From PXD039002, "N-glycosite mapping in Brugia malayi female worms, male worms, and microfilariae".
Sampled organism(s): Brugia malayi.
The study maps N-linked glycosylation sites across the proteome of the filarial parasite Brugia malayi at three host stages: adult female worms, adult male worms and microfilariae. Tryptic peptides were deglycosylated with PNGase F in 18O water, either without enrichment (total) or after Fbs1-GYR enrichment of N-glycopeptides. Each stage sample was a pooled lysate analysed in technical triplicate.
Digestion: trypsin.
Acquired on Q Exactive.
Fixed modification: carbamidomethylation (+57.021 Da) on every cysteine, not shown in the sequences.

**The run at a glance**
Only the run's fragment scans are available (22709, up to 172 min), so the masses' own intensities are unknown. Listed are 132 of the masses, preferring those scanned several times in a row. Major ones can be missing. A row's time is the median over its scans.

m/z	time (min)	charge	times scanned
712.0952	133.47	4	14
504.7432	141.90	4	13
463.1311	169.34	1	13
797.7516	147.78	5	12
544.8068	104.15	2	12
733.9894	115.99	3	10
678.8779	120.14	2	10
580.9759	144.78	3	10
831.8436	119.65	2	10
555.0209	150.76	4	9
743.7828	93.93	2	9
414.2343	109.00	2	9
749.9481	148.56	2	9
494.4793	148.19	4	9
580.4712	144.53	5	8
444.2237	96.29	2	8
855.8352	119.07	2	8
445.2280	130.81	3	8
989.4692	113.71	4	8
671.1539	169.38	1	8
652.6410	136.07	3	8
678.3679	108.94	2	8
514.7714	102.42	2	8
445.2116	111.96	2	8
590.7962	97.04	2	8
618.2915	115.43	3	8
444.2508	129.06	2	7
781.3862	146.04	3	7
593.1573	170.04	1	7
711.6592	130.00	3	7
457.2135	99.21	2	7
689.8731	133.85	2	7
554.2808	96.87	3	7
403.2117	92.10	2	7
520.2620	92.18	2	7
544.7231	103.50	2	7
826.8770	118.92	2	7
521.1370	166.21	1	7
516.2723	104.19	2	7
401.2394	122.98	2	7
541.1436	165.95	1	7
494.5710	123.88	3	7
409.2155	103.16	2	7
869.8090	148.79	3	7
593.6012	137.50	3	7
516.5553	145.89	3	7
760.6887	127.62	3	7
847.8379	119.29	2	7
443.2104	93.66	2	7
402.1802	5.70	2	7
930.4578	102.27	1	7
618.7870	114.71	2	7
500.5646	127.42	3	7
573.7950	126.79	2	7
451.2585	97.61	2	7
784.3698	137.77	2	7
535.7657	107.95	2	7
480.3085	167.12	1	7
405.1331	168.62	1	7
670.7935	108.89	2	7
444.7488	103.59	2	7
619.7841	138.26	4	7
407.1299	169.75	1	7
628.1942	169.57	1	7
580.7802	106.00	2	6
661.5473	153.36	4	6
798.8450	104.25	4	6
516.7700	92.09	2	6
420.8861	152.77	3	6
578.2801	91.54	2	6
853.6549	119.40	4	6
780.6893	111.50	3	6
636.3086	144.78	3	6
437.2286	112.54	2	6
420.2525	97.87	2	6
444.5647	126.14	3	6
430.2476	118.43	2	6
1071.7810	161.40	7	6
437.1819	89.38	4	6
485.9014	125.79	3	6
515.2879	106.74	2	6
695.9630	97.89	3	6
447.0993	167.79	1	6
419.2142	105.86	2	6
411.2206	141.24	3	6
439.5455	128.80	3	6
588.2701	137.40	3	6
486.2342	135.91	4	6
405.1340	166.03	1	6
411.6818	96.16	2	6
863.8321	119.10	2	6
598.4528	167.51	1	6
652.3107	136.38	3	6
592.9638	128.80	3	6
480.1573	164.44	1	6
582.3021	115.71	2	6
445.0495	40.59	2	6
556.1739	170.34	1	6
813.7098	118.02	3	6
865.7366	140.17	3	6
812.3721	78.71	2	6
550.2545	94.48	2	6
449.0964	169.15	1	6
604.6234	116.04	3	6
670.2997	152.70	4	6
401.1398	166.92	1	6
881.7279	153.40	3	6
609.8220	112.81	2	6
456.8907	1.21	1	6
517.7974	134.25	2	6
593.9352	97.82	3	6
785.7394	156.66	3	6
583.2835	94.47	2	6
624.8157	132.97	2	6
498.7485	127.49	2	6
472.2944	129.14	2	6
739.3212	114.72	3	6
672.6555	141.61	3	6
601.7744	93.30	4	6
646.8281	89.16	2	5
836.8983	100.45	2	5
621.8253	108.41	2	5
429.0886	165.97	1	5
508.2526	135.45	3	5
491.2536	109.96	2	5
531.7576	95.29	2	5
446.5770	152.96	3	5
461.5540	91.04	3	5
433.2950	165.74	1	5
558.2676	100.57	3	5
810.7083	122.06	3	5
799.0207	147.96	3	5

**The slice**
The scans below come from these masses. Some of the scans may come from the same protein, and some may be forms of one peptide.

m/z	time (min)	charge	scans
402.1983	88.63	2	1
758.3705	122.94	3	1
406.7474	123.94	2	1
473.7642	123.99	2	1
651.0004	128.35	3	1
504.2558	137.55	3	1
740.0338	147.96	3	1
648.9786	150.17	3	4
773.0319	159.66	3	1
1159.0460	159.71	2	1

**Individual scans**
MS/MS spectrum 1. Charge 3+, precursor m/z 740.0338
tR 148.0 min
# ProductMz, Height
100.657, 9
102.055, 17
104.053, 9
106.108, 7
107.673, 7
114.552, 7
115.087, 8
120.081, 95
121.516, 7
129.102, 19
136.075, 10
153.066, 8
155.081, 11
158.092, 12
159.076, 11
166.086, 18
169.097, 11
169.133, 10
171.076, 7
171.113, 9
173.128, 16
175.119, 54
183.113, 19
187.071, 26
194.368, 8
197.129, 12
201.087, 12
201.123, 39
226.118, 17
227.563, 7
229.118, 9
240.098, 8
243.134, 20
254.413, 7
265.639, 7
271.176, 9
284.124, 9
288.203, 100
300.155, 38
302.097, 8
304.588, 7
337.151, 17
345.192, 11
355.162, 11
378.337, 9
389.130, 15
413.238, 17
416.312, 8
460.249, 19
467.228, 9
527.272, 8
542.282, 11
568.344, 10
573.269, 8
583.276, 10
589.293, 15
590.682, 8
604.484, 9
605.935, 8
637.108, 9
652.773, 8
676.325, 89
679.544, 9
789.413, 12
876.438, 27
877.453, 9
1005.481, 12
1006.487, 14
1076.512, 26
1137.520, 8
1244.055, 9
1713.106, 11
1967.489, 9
Fragment annotation: 102.06: Imm-E, 120.08: Imm-F, 155.08: int. GP, 158.09: y1-NH3, 159.08: a2, 169.10: int. PA, 173.13: int. SI-CO, 175.12: y1, 183.11: int. SI-H2O, 187.07: b2, 201.09: int. AE, 201.12: int. SI, 226.12: int. GPA, 229.12: int. DI, 243.13: int. IE, 271.18: y2-NH3, 284.12: int. EGP, 288.20: y2, 300.16: b3, 302.10: int. EGD, 355.16: int. EGPA, 389.13: int. SEGD, 413.24: b4, 460.25: y4, 542.28: b5, 589.29: y5, 676.33: y6, 789.41: y7, 876.44: y8, 1005.48: y9, 1006.49: y9 13C, 1076.51: y10
Proposed sequence: ADIIEVEGPAFAESISEGDIR
Posterior probability: 0.99

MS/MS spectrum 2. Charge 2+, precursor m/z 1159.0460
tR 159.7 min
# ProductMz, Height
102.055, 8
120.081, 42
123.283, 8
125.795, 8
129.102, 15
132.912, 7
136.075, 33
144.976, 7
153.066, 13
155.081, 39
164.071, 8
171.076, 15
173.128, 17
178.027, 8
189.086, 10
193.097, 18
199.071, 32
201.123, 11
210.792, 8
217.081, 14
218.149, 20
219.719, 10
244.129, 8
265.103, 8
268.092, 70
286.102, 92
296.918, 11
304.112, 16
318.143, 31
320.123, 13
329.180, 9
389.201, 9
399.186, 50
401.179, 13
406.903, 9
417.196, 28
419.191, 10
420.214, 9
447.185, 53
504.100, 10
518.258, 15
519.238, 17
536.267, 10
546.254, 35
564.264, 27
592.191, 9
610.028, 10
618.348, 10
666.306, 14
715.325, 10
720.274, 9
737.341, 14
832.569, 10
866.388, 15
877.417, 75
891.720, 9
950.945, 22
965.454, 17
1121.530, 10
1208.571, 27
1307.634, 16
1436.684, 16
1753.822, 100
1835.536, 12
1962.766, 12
Fragment annotation: 102.06: Imm-E, 120.08: Imm-F, 129.10: y1-H2O, 136.08: Imm-Y, 155.08: int. PG, 189.09: a2, 199.07: b2-H2O, 201.12: y2-NH3, 217.08: b2, 218.15: y2, 244.13: int. VSG, 286.10: b3-H2O, 304.11: b3, 318.14: int. PGY, 320.12: int. FGD, 329.18: y3-H2O, 389.20: a4, 399.19: b4-H2O, 417.20: b4, 447.19: int. PGYE, 519.24: y5, 536.27: a5, 546.25: b5-H2O, 564.26: b5, 666.31: y6, 737.34: y7, 866.39: y8, 877.42: y17^2+, 950.95: y18^2+, 965.45: y9, 1208.57: y12, 1307.63: y13, 1436.68: y14, 1753.82: y17
Proposed sequence: DTSLFPGYEVSGVVEAFGDEAK
Posterior probability: 0.99

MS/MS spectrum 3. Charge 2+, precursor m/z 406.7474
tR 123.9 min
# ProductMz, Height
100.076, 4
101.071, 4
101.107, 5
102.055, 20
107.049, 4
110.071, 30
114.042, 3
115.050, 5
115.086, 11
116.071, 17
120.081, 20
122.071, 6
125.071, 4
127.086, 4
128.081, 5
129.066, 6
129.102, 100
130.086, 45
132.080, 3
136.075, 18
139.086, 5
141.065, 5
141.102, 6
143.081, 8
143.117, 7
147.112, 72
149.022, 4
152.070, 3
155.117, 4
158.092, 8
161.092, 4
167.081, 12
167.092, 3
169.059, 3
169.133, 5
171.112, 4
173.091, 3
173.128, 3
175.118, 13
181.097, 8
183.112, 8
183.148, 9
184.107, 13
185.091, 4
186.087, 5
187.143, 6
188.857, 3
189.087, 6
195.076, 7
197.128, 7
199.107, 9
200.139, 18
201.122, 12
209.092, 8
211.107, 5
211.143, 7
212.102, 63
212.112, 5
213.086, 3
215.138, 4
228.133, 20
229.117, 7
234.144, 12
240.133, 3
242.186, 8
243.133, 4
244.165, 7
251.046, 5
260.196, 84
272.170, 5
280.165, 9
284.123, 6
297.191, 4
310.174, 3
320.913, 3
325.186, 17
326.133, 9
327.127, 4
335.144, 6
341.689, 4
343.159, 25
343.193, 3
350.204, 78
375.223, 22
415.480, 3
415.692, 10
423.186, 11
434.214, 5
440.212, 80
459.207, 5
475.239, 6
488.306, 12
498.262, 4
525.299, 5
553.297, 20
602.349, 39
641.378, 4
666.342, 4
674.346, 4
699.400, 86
Fragment annotation: 101.11: Imm-K, 129.10: y1-H2O, 130.09: y1-NH3, 147.11: y1, 183.15: a2, 211.14: b2, 242.19: y2-H2O, 260.20: y2, 297.19: a3, 325.19: b3, 341.69: y6-NH3^2+, 343.16: int. NID, 350.20: y6^2+, 375.22: y3, 440.21: int. PNID, 488.31: y4, 525.30: a5, 553.30: b5, 602.35: y5, 699.40: y6
Proposed sequence: IPNIDLK
Posterior probability: 0.99

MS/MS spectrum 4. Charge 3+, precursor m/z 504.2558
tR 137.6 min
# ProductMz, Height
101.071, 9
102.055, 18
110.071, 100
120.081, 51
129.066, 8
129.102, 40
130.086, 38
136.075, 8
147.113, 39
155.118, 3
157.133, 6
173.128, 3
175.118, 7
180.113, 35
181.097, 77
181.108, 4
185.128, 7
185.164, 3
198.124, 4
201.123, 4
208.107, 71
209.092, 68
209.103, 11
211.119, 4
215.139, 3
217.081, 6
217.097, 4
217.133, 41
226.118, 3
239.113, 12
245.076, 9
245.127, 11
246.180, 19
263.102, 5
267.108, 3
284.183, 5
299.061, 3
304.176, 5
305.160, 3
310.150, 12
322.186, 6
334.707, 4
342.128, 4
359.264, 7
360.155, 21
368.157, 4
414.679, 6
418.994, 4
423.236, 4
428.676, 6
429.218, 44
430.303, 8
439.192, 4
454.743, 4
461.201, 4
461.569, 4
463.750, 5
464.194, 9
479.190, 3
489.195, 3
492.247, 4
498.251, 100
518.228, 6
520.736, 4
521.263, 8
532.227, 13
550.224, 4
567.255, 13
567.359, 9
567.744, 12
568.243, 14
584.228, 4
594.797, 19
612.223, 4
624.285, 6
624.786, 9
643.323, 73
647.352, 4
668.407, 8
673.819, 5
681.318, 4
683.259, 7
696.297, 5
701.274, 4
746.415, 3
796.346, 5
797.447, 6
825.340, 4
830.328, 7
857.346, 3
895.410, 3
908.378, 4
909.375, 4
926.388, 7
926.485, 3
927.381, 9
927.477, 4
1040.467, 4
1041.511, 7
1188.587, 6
Fragment annotation: 101.07: a1, 102.06: Imm-E, 110.07: Imm-H, 120.08: Imm-F, 129.10: y1-H2O, 130.09: y1-NH3, 147.11: y1, 157.13: int. AI-CO, 181.11: int. HA-CO, 185.13: int. AI, 198.12: a2, 208.11: b2-H2O, 209.09: b2-NH3, 209.10: int. HA, 211.12: int. TH-CO, 217.08: int. DE-CO, 217.13: int. PF-CO, 226.12: b2, 239.11: int. TH, 245.08: int. DE, 245.13: int. PF, 246.18: y2, 263.10: int. FD, 284.18: y5^2+, 305.16: b3-H2O, 310.15: int. THA, 322.19: int. HAI, 334.71: y6^2+, 359.26: y3, 360.16: int. PFD, 368.16: int. ETH, 423.24: int. THAI, 429.22: y11^3+, 430.30: y4, 439.19: int. ETHA, 454.74: y8-H2O^2+, 461.57: y12^3+, 463.75: y8^2+, 489.20: int. PFDE, 498.25: parent-H2O^3+, 521.26: y9^2+, 532.23: b9-H2O^2+, 567.26: b5-H2O, 567.36: y5, 567.74: b10-H2O^2+, 568.24: b5-NH3, 594.80: y10^2+, 624.29: b11-H2O^2+, 624.79: b11-H2O^2+ 13C, 643.32: y11^2+, 668.41: y6, 673.82: b12-H2O^2+, 696.30: b6-H2O, 797.45: y7, 825.34: b7-H2O, 926.39: b8-H2O, 926.49: y8, 1041.51: y9, 1188.59: y10
Proposed sequence: QPPFDEETHAIVK
Posterior probability: 0.99

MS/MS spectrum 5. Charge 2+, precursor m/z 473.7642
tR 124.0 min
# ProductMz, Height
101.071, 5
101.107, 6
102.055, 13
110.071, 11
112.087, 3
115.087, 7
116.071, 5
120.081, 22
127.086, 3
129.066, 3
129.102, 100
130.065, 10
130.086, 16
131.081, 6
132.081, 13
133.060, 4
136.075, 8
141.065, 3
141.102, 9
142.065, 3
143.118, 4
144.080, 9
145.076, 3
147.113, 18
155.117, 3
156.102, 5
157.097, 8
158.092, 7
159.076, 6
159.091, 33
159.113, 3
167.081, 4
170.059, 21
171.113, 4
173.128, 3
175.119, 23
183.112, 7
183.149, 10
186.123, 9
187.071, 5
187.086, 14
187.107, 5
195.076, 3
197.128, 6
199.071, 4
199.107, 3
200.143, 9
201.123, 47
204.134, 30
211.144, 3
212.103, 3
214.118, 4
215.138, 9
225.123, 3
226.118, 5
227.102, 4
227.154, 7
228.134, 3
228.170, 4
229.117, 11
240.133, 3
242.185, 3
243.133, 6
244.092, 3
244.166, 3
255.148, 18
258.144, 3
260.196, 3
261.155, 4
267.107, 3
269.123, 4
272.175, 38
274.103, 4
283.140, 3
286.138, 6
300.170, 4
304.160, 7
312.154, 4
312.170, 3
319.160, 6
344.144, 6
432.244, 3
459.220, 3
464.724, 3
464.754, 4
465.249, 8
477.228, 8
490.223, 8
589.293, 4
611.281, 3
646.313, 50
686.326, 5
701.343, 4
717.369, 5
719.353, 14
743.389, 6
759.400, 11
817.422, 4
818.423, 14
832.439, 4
Fragment annotation: 101.11: a1, 102.06: Imm-E, 129.10: y1-H2O, 130.09: y1-NH3, 147.11: y1, 186.12: y2-H2O, 187.09: y4-NH3^2+, 187.11: y2-NH3, 204.13: y2, 211.14: b2-NH3, 228.17: b2, 319.16: y3, 459.22: y5-H2O, 464.75: parent-H2O^2+, 465.25: parent-NH3^2+, 477.23: y5, 701.34: y7-H2O, 719.35: y7, 743.39: b7, 818.42: y8
Proposed sequence: KVEISADGK
Posterior probability: 0.99
Looks chimeric with: WIGVGEER, charge 2, m/z 473.24; its peaks: 175.12: y1, 300.17: b2, 304.16: y2, 490.22: y4, 589.29: y5, 646.31: y6, 759.40: y7

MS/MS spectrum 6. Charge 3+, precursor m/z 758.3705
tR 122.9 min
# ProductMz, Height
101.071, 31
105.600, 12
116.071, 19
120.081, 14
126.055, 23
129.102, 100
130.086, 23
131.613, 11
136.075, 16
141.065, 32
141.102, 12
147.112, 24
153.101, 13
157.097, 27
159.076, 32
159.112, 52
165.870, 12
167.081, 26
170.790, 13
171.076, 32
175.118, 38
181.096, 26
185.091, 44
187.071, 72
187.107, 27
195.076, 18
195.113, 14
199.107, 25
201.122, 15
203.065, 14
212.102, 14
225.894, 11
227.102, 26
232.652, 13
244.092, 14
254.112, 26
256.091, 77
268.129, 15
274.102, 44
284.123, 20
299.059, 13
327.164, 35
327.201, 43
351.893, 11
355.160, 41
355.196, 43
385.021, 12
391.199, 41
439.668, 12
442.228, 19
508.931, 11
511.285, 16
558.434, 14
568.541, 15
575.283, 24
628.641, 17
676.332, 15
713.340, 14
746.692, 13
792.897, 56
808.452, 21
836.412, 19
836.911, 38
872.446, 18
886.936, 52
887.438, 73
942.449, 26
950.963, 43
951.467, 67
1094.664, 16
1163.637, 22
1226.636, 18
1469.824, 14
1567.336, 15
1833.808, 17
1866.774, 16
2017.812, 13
Fragment annotation: 101.07: Imm-Q, 129.10: y1-H2O, 130.09: y1-NH3, 147.11: y1, 159.08: a2, 187.07: b2, 256.09: b3-H2O, 274.10: b3, 327.20: y3-CH4SO, 355.16: b4-H2O, 355.20: int. PEK, 391.20: y3, 442.23: int. SPEK, 511.29: y5-CH4SO, 575.28: y5, 676.33: y6, 792.90: y15^2+, 808.45: y8-CH4SO, 836.41: y16^2+, 872.45: y8, 886.94: y17^2+, 887.44: y17^2+ 13C, 942.45: y18-NH3^2+, 950.96: y18^2+, 951.47: y18^2+ 13C, 1226.64: y11
Proposed sequence: ADSVQTSPSSSPEKPVTPSPM(ox)K
Posterior probability: 0.99

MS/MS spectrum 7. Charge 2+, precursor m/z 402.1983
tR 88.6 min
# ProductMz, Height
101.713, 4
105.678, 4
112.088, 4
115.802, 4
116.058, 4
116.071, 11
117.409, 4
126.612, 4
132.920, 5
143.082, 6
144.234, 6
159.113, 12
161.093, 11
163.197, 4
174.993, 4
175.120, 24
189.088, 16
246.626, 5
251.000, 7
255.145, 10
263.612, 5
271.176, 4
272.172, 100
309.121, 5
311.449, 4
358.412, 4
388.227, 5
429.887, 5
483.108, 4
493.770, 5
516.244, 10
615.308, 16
Fragment annotation: 112.09: Imm-R-NH3, 161.09: a2, 175.12: y1, 189.09: b2, 255.15: y2-NH3, 272.17: y2, 516.24: y4, 615.31: y5
Proposed sequence: TSVEDPR
Posterior probability: 0.99

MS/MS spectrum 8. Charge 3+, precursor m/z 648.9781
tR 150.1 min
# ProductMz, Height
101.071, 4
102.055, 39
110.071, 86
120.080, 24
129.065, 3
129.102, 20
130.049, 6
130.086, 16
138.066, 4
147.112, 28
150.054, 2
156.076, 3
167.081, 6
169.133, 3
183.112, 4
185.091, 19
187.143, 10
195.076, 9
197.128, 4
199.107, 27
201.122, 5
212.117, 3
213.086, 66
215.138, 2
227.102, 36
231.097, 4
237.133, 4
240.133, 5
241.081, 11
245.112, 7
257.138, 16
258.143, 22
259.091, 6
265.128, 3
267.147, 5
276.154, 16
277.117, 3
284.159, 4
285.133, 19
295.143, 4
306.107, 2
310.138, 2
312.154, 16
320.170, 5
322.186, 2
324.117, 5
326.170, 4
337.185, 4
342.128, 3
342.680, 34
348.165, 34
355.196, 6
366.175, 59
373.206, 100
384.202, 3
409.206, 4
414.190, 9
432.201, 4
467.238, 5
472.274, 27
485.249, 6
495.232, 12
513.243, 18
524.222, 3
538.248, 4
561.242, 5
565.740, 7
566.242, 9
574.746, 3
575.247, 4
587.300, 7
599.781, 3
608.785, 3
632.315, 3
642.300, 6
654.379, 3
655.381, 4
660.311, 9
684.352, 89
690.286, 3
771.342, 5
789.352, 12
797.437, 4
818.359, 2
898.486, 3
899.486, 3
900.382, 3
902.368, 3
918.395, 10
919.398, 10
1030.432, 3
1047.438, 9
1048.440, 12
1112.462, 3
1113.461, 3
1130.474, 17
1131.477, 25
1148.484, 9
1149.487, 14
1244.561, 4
Fragment annotation: 102.06: a1, 110.07: Imm-H, 120.08: Imm-F, 129.10: y1-H2O, 130.09: y1-NH3, 147.11: y1, 169.13: int. VP-CO, 185.09: int. PD-CO, 187.14: int. TI-CO, 197.13: int. VP, 199.11: int. PE-CO, 201.12: a2, 213.09: int. PD, 215.14: int. TI, 227.10: int. PE, 231.10: int. ET, 237.13: int. VH, 241.08: int. EE-H2O, 257.14: int. HF-CO, 258.14: y2-H2O, 259.09: int. EE, 267.15: int. FF-CO, 276.15: y2, 277.12: int. FE, 285.13: int. HF, 295.14: int. FF, 312.15: int. PDV, 326.17: int. IPD, 342.68: y6^2+, 348.17: b3-H2O, 355.20: y3-H2O, 366.18: b3, 373.21: y3, 384.20: int. VHF, 409.21: int. PDVP, 432.20: int. HFF, 472.27: y4, 485.25: a4, 495.23: b4-H2O, 513.24: b4, 524.22: b8^2+, 538.25: int. PDVPE, 561.24: int. HFFE, 565.74: b9-H2O^2+, 566.24: b9-H2O^2+ 13C, 574.75: b9^2+, 575.25: b9^2+ 13C, 587.30: y5, 632.32: a5, 642.30: b5-H2O, 660.31: b5, 684.35: y6, 771.34: b6-H2O, 789.35: b6, 797.44: y7, 898.49: y8, 900.38: b7-H2O, 918.40: b7, 919.40: b7 13C, 1047.44: b8, 1048.44: b8 13C, 1130.47: b9-H2O, 1148.48: b9
Proposed sequence: EVHFFEEETIPDVPEK
Posterior probability: 0.99

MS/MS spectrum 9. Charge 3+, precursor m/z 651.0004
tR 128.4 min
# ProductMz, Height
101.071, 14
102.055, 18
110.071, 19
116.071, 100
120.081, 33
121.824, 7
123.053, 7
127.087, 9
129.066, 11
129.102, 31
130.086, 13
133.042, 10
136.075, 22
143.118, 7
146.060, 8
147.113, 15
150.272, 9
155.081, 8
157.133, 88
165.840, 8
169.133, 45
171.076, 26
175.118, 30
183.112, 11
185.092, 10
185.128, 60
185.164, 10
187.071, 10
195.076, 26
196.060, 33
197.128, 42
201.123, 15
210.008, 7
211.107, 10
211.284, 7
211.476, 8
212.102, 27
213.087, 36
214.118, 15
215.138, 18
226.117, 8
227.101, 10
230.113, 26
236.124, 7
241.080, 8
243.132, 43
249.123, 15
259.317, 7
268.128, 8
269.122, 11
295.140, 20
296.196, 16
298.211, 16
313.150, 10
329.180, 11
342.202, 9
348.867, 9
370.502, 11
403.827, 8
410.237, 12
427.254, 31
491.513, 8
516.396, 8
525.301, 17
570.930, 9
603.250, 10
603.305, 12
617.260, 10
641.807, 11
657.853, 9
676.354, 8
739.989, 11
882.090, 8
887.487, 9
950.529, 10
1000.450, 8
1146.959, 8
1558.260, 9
Fragment annotation: 102.06: Imm-E, 116.07: y1, 133.04: Imm-C(cam), 157.13: a2, 185.13: b2, 212.10: y2-H2O, 213.09: y2-NH3, 230.11: y2, 295.14: int. PNT-H2O, 296.20: int. PVV, 298.21: b3, 313.15: int. PNT, 329.18: y3, 342.20: int. LEV, 410.24: y4-H2O, 427.25: b4, 525.30: y5
Proposed sequence: AILEVCDPNTALEPVVNP
Posterior probability: 0.90

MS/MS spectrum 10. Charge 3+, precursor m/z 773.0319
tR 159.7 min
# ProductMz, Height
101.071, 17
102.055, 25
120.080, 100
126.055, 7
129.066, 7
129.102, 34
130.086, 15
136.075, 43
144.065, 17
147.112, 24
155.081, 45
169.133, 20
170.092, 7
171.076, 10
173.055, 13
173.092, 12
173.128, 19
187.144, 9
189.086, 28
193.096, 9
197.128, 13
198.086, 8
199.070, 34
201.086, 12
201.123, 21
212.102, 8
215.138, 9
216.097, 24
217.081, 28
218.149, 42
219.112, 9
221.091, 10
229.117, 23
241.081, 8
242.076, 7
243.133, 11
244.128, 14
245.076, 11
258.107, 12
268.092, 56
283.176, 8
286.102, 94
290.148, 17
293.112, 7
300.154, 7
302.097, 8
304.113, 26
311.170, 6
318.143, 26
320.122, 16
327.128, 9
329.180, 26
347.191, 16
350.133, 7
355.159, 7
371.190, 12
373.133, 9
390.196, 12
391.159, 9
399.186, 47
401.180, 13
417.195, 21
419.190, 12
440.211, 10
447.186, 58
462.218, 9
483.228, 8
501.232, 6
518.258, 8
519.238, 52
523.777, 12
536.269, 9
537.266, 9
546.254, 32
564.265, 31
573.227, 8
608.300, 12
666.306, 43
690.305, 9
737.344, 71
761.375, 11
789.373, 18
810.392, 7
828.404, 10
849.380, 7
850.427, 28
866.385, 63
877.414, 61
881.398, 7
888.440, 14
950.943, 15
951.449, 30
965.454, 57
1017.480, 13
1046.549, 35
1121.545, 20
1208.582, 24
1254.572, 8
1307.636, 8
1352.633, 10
The same neutral mass as scan 2, in a different charge state and at about the same time. Recurring here: that scan's y6, y7, y8, y9, y12, y13, y17^2+ and y18^2+.
Fragment annotation: 102.06: Imm-E, 120.08: Imm-F, 129.10: y1-H2O, 130.09: y1-NH3, 136.08: Imm-Y, 147.11: y1, 155.08: int. PG, 173.06: int. GD, 173.09: int. EA-CO, 189.09: a2, 193.10: int. GY-CO, 199.07: b2-H2O, 201.09: int. EA, 201.12: y2-NH3, 217.08: b2, 218.15: y2, 219.11: int. AF, 221.09: int. GY, 229.12: int. EV, 244.13: int. VSG, 245.08: int. DE, 286.10: b3-H2O, 293.11: int. YE, 300.15: int. VEA, 302.10: int. GDE, 304.11: b3, 318.14: int. PGY, 320.12: int. FGD, 329.18: y3-H2O, 347.19: y3, 350.13: int. GYE, 373.13: int. GDEA, 391.16: int. AFGD, 399.19: b4-H2O, 417.20: b4, 447.19: int. PGYE, 462.22: y4, 483.23: y9^2+, 501.23: y5-H2O, 519.24: y5, 536.27: a5, 546.25: b5-H2O, 564.27: b5, 666.31: y6, 737.34: y7, 866.39: y8, 877.41: y17^2+, 881.40: b8, 950.94: y18^2+, 951.45: y18^2+ 13C, 965.45: y9, 1121.55: y11, 1208.58: y12, 1307.64: y13, 1352.63: b13
Proposed sequence: DTSLFPGYEVSGVVEAFGDEAK
Posterior probability: 0.99

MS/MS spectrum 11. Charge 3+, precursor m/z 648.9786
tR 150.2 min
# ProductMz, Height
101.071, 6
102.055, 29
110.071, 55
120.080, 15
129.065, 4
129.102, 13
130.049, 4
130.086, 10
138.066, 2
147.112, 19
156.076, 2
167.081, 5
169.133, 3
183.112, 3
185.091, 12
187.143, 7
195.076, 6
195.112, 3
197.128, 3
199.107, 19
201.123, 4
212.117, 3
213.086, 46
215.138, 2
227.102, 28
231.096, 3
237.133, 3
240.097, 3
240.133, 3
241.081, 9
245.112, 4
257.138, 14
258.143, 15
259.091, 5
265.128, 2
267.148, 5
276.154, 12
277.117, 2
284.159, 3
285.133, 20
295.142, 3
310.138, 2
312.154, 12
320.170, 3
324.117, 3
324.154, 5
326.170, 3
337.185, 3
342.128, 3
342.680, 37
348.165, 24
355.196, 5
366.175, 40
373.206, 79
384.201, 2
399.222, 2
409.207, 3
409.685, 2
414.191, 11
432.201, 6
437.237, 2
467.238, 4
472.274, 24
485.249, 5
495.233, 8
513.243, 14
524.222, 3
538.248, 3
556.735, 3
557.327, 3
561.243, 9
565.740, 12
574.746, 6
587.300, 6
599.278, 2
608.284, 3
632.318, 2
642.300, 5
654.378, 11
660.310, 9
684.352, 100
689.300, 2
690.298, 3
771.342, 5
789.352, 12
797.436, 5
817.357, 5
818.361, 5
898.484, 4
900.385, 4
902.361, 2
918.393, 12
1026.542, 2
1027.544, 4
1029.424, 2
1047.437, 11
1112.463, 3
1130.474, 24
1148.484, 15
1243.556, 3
The same precursor as scan 8 and at about the same time. Shared peaks include scan 8's y2, y3, y4, y5, y6, y6^2+, y7 and y8.
Fragment annotation: 102.06: a1, 110.07: Imm-H, 120.08: Imm-F, 129.10: y1-H2O, 130.09: y1-NH3, 147.11: y1, 169.13: int. VP-CO, 185.09: int. PD-CO, 187.14: int. TI-CO, 197.13: int. VP, 199.11: int. PE-CO, 201.12: a2, 213.09: int. PD, 215.14: int. TI, 227.10: int. PE, 231.10: int. ET, 237.13: int. VH, 241.08: int. EE-H2O, 257.14: int. HF-CO, 258.14: y2-H2O, 259.09: int. EE, 267.15: int. FF-CO, 276.15: y2, 277.12: int. FE, 285.13: int. HF, 295.14: int. FF, 312.15: int. PDV, 326.17: int. IPD, 342.68: y6^2+, 348.17: b3-H2O, 355.20: y3-H2O, 366.18: b3, 373.21: y3, 384.20: int. VHF, 399.22: y7^2+, 409.21: int. PDVP, 432.20: int. HFF, 472.27: y4, 485.25: a4, 495.23: b4-H2O, 513.24: b4, 524.22: b8^2+, 538.25: int. PDVPE, 561.24: int. HFFE, 565.74: b9-H2O^2+, 574.75: b9^2+, 587.30: y5, 632.32: a5, 642.30: b5-H2O, 660.31: b5, 684.35: y6, 771.34: b6-H2O, 789.35: b6, 797.44: y7, 898.48: y8, 900.39: b7-H2O, 918.39: b7, 1029.42: b8-H2O, 1047.44: b8, 1130.47: b9-H2O, 1148.48: b9, 1243.56: b10-H2O
Proposed sequence: EVHFFEEETIPDVPEK
Posterior probability: 0.99

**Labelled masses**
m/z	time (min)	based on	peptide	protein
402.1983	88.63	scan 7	TSVEDPR	bma-dlst-1.2
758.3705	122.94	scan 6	ADSVQTSPSSSPEKPVTPSPM(ox)K	bma-dlst-1.2
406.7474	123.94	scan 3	IPNIDLK	Glucosidase 2 subunit beta (A0A0H5SMP7)
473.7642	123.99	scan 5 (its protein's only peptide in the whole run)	KVEISADGK	Bm6565 (A0A4E9ETB3) (rests on one peptide)
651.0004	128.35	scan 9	AILEVCDPNTALEPVVNP	Bm7560 (A0A0K0JSW5)
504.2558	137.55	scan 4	QPPFDEETHAIVK	Glucosidase 2 subunit beta (A0A0H5SMP7)
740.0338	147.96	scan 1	ADIIEVEGPAFAESISEGDIR	bma-dlst-1.2
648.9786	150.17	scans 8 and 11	EVHFFEEETIPDVPEK	Bm7560 (A0A0K0JSW5)
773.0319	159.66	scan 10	DTSLFPGYEVSGVVEAFGDEAK	Bm7560 (A0A0K0JSW5)
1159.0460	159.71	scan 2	DTSLFPGYEVSGVVEAFGDEAK	Bm7560 (A0A0K0JSW5)

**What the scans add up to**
- Scans 1, 6 and 7: 3 peptides of Dihydrolipoyllysine-residue succinyltransferase component of 2-oxoglutarate dehydrogenase complex, mitochondrial (bma-dlst-1.2, A0A0H5S9A3). These scans cover residues 71-91, 174-195 and 448-454 of its 460 residues.
- Scans 2, 8, 9, 10 and 11: 3 peptides of Bm7560 (Bm7560, A0A0K0JSW5). These scans cover residues 20-35, 67-88 and 347-364 of its 364 residues.
- Scans 3 and 4: 2 peptides of Glucosidase 2 subunit beta (Bm7665, A0A0H5SMP7). These scans cover residues 352-371 of its 528 residues.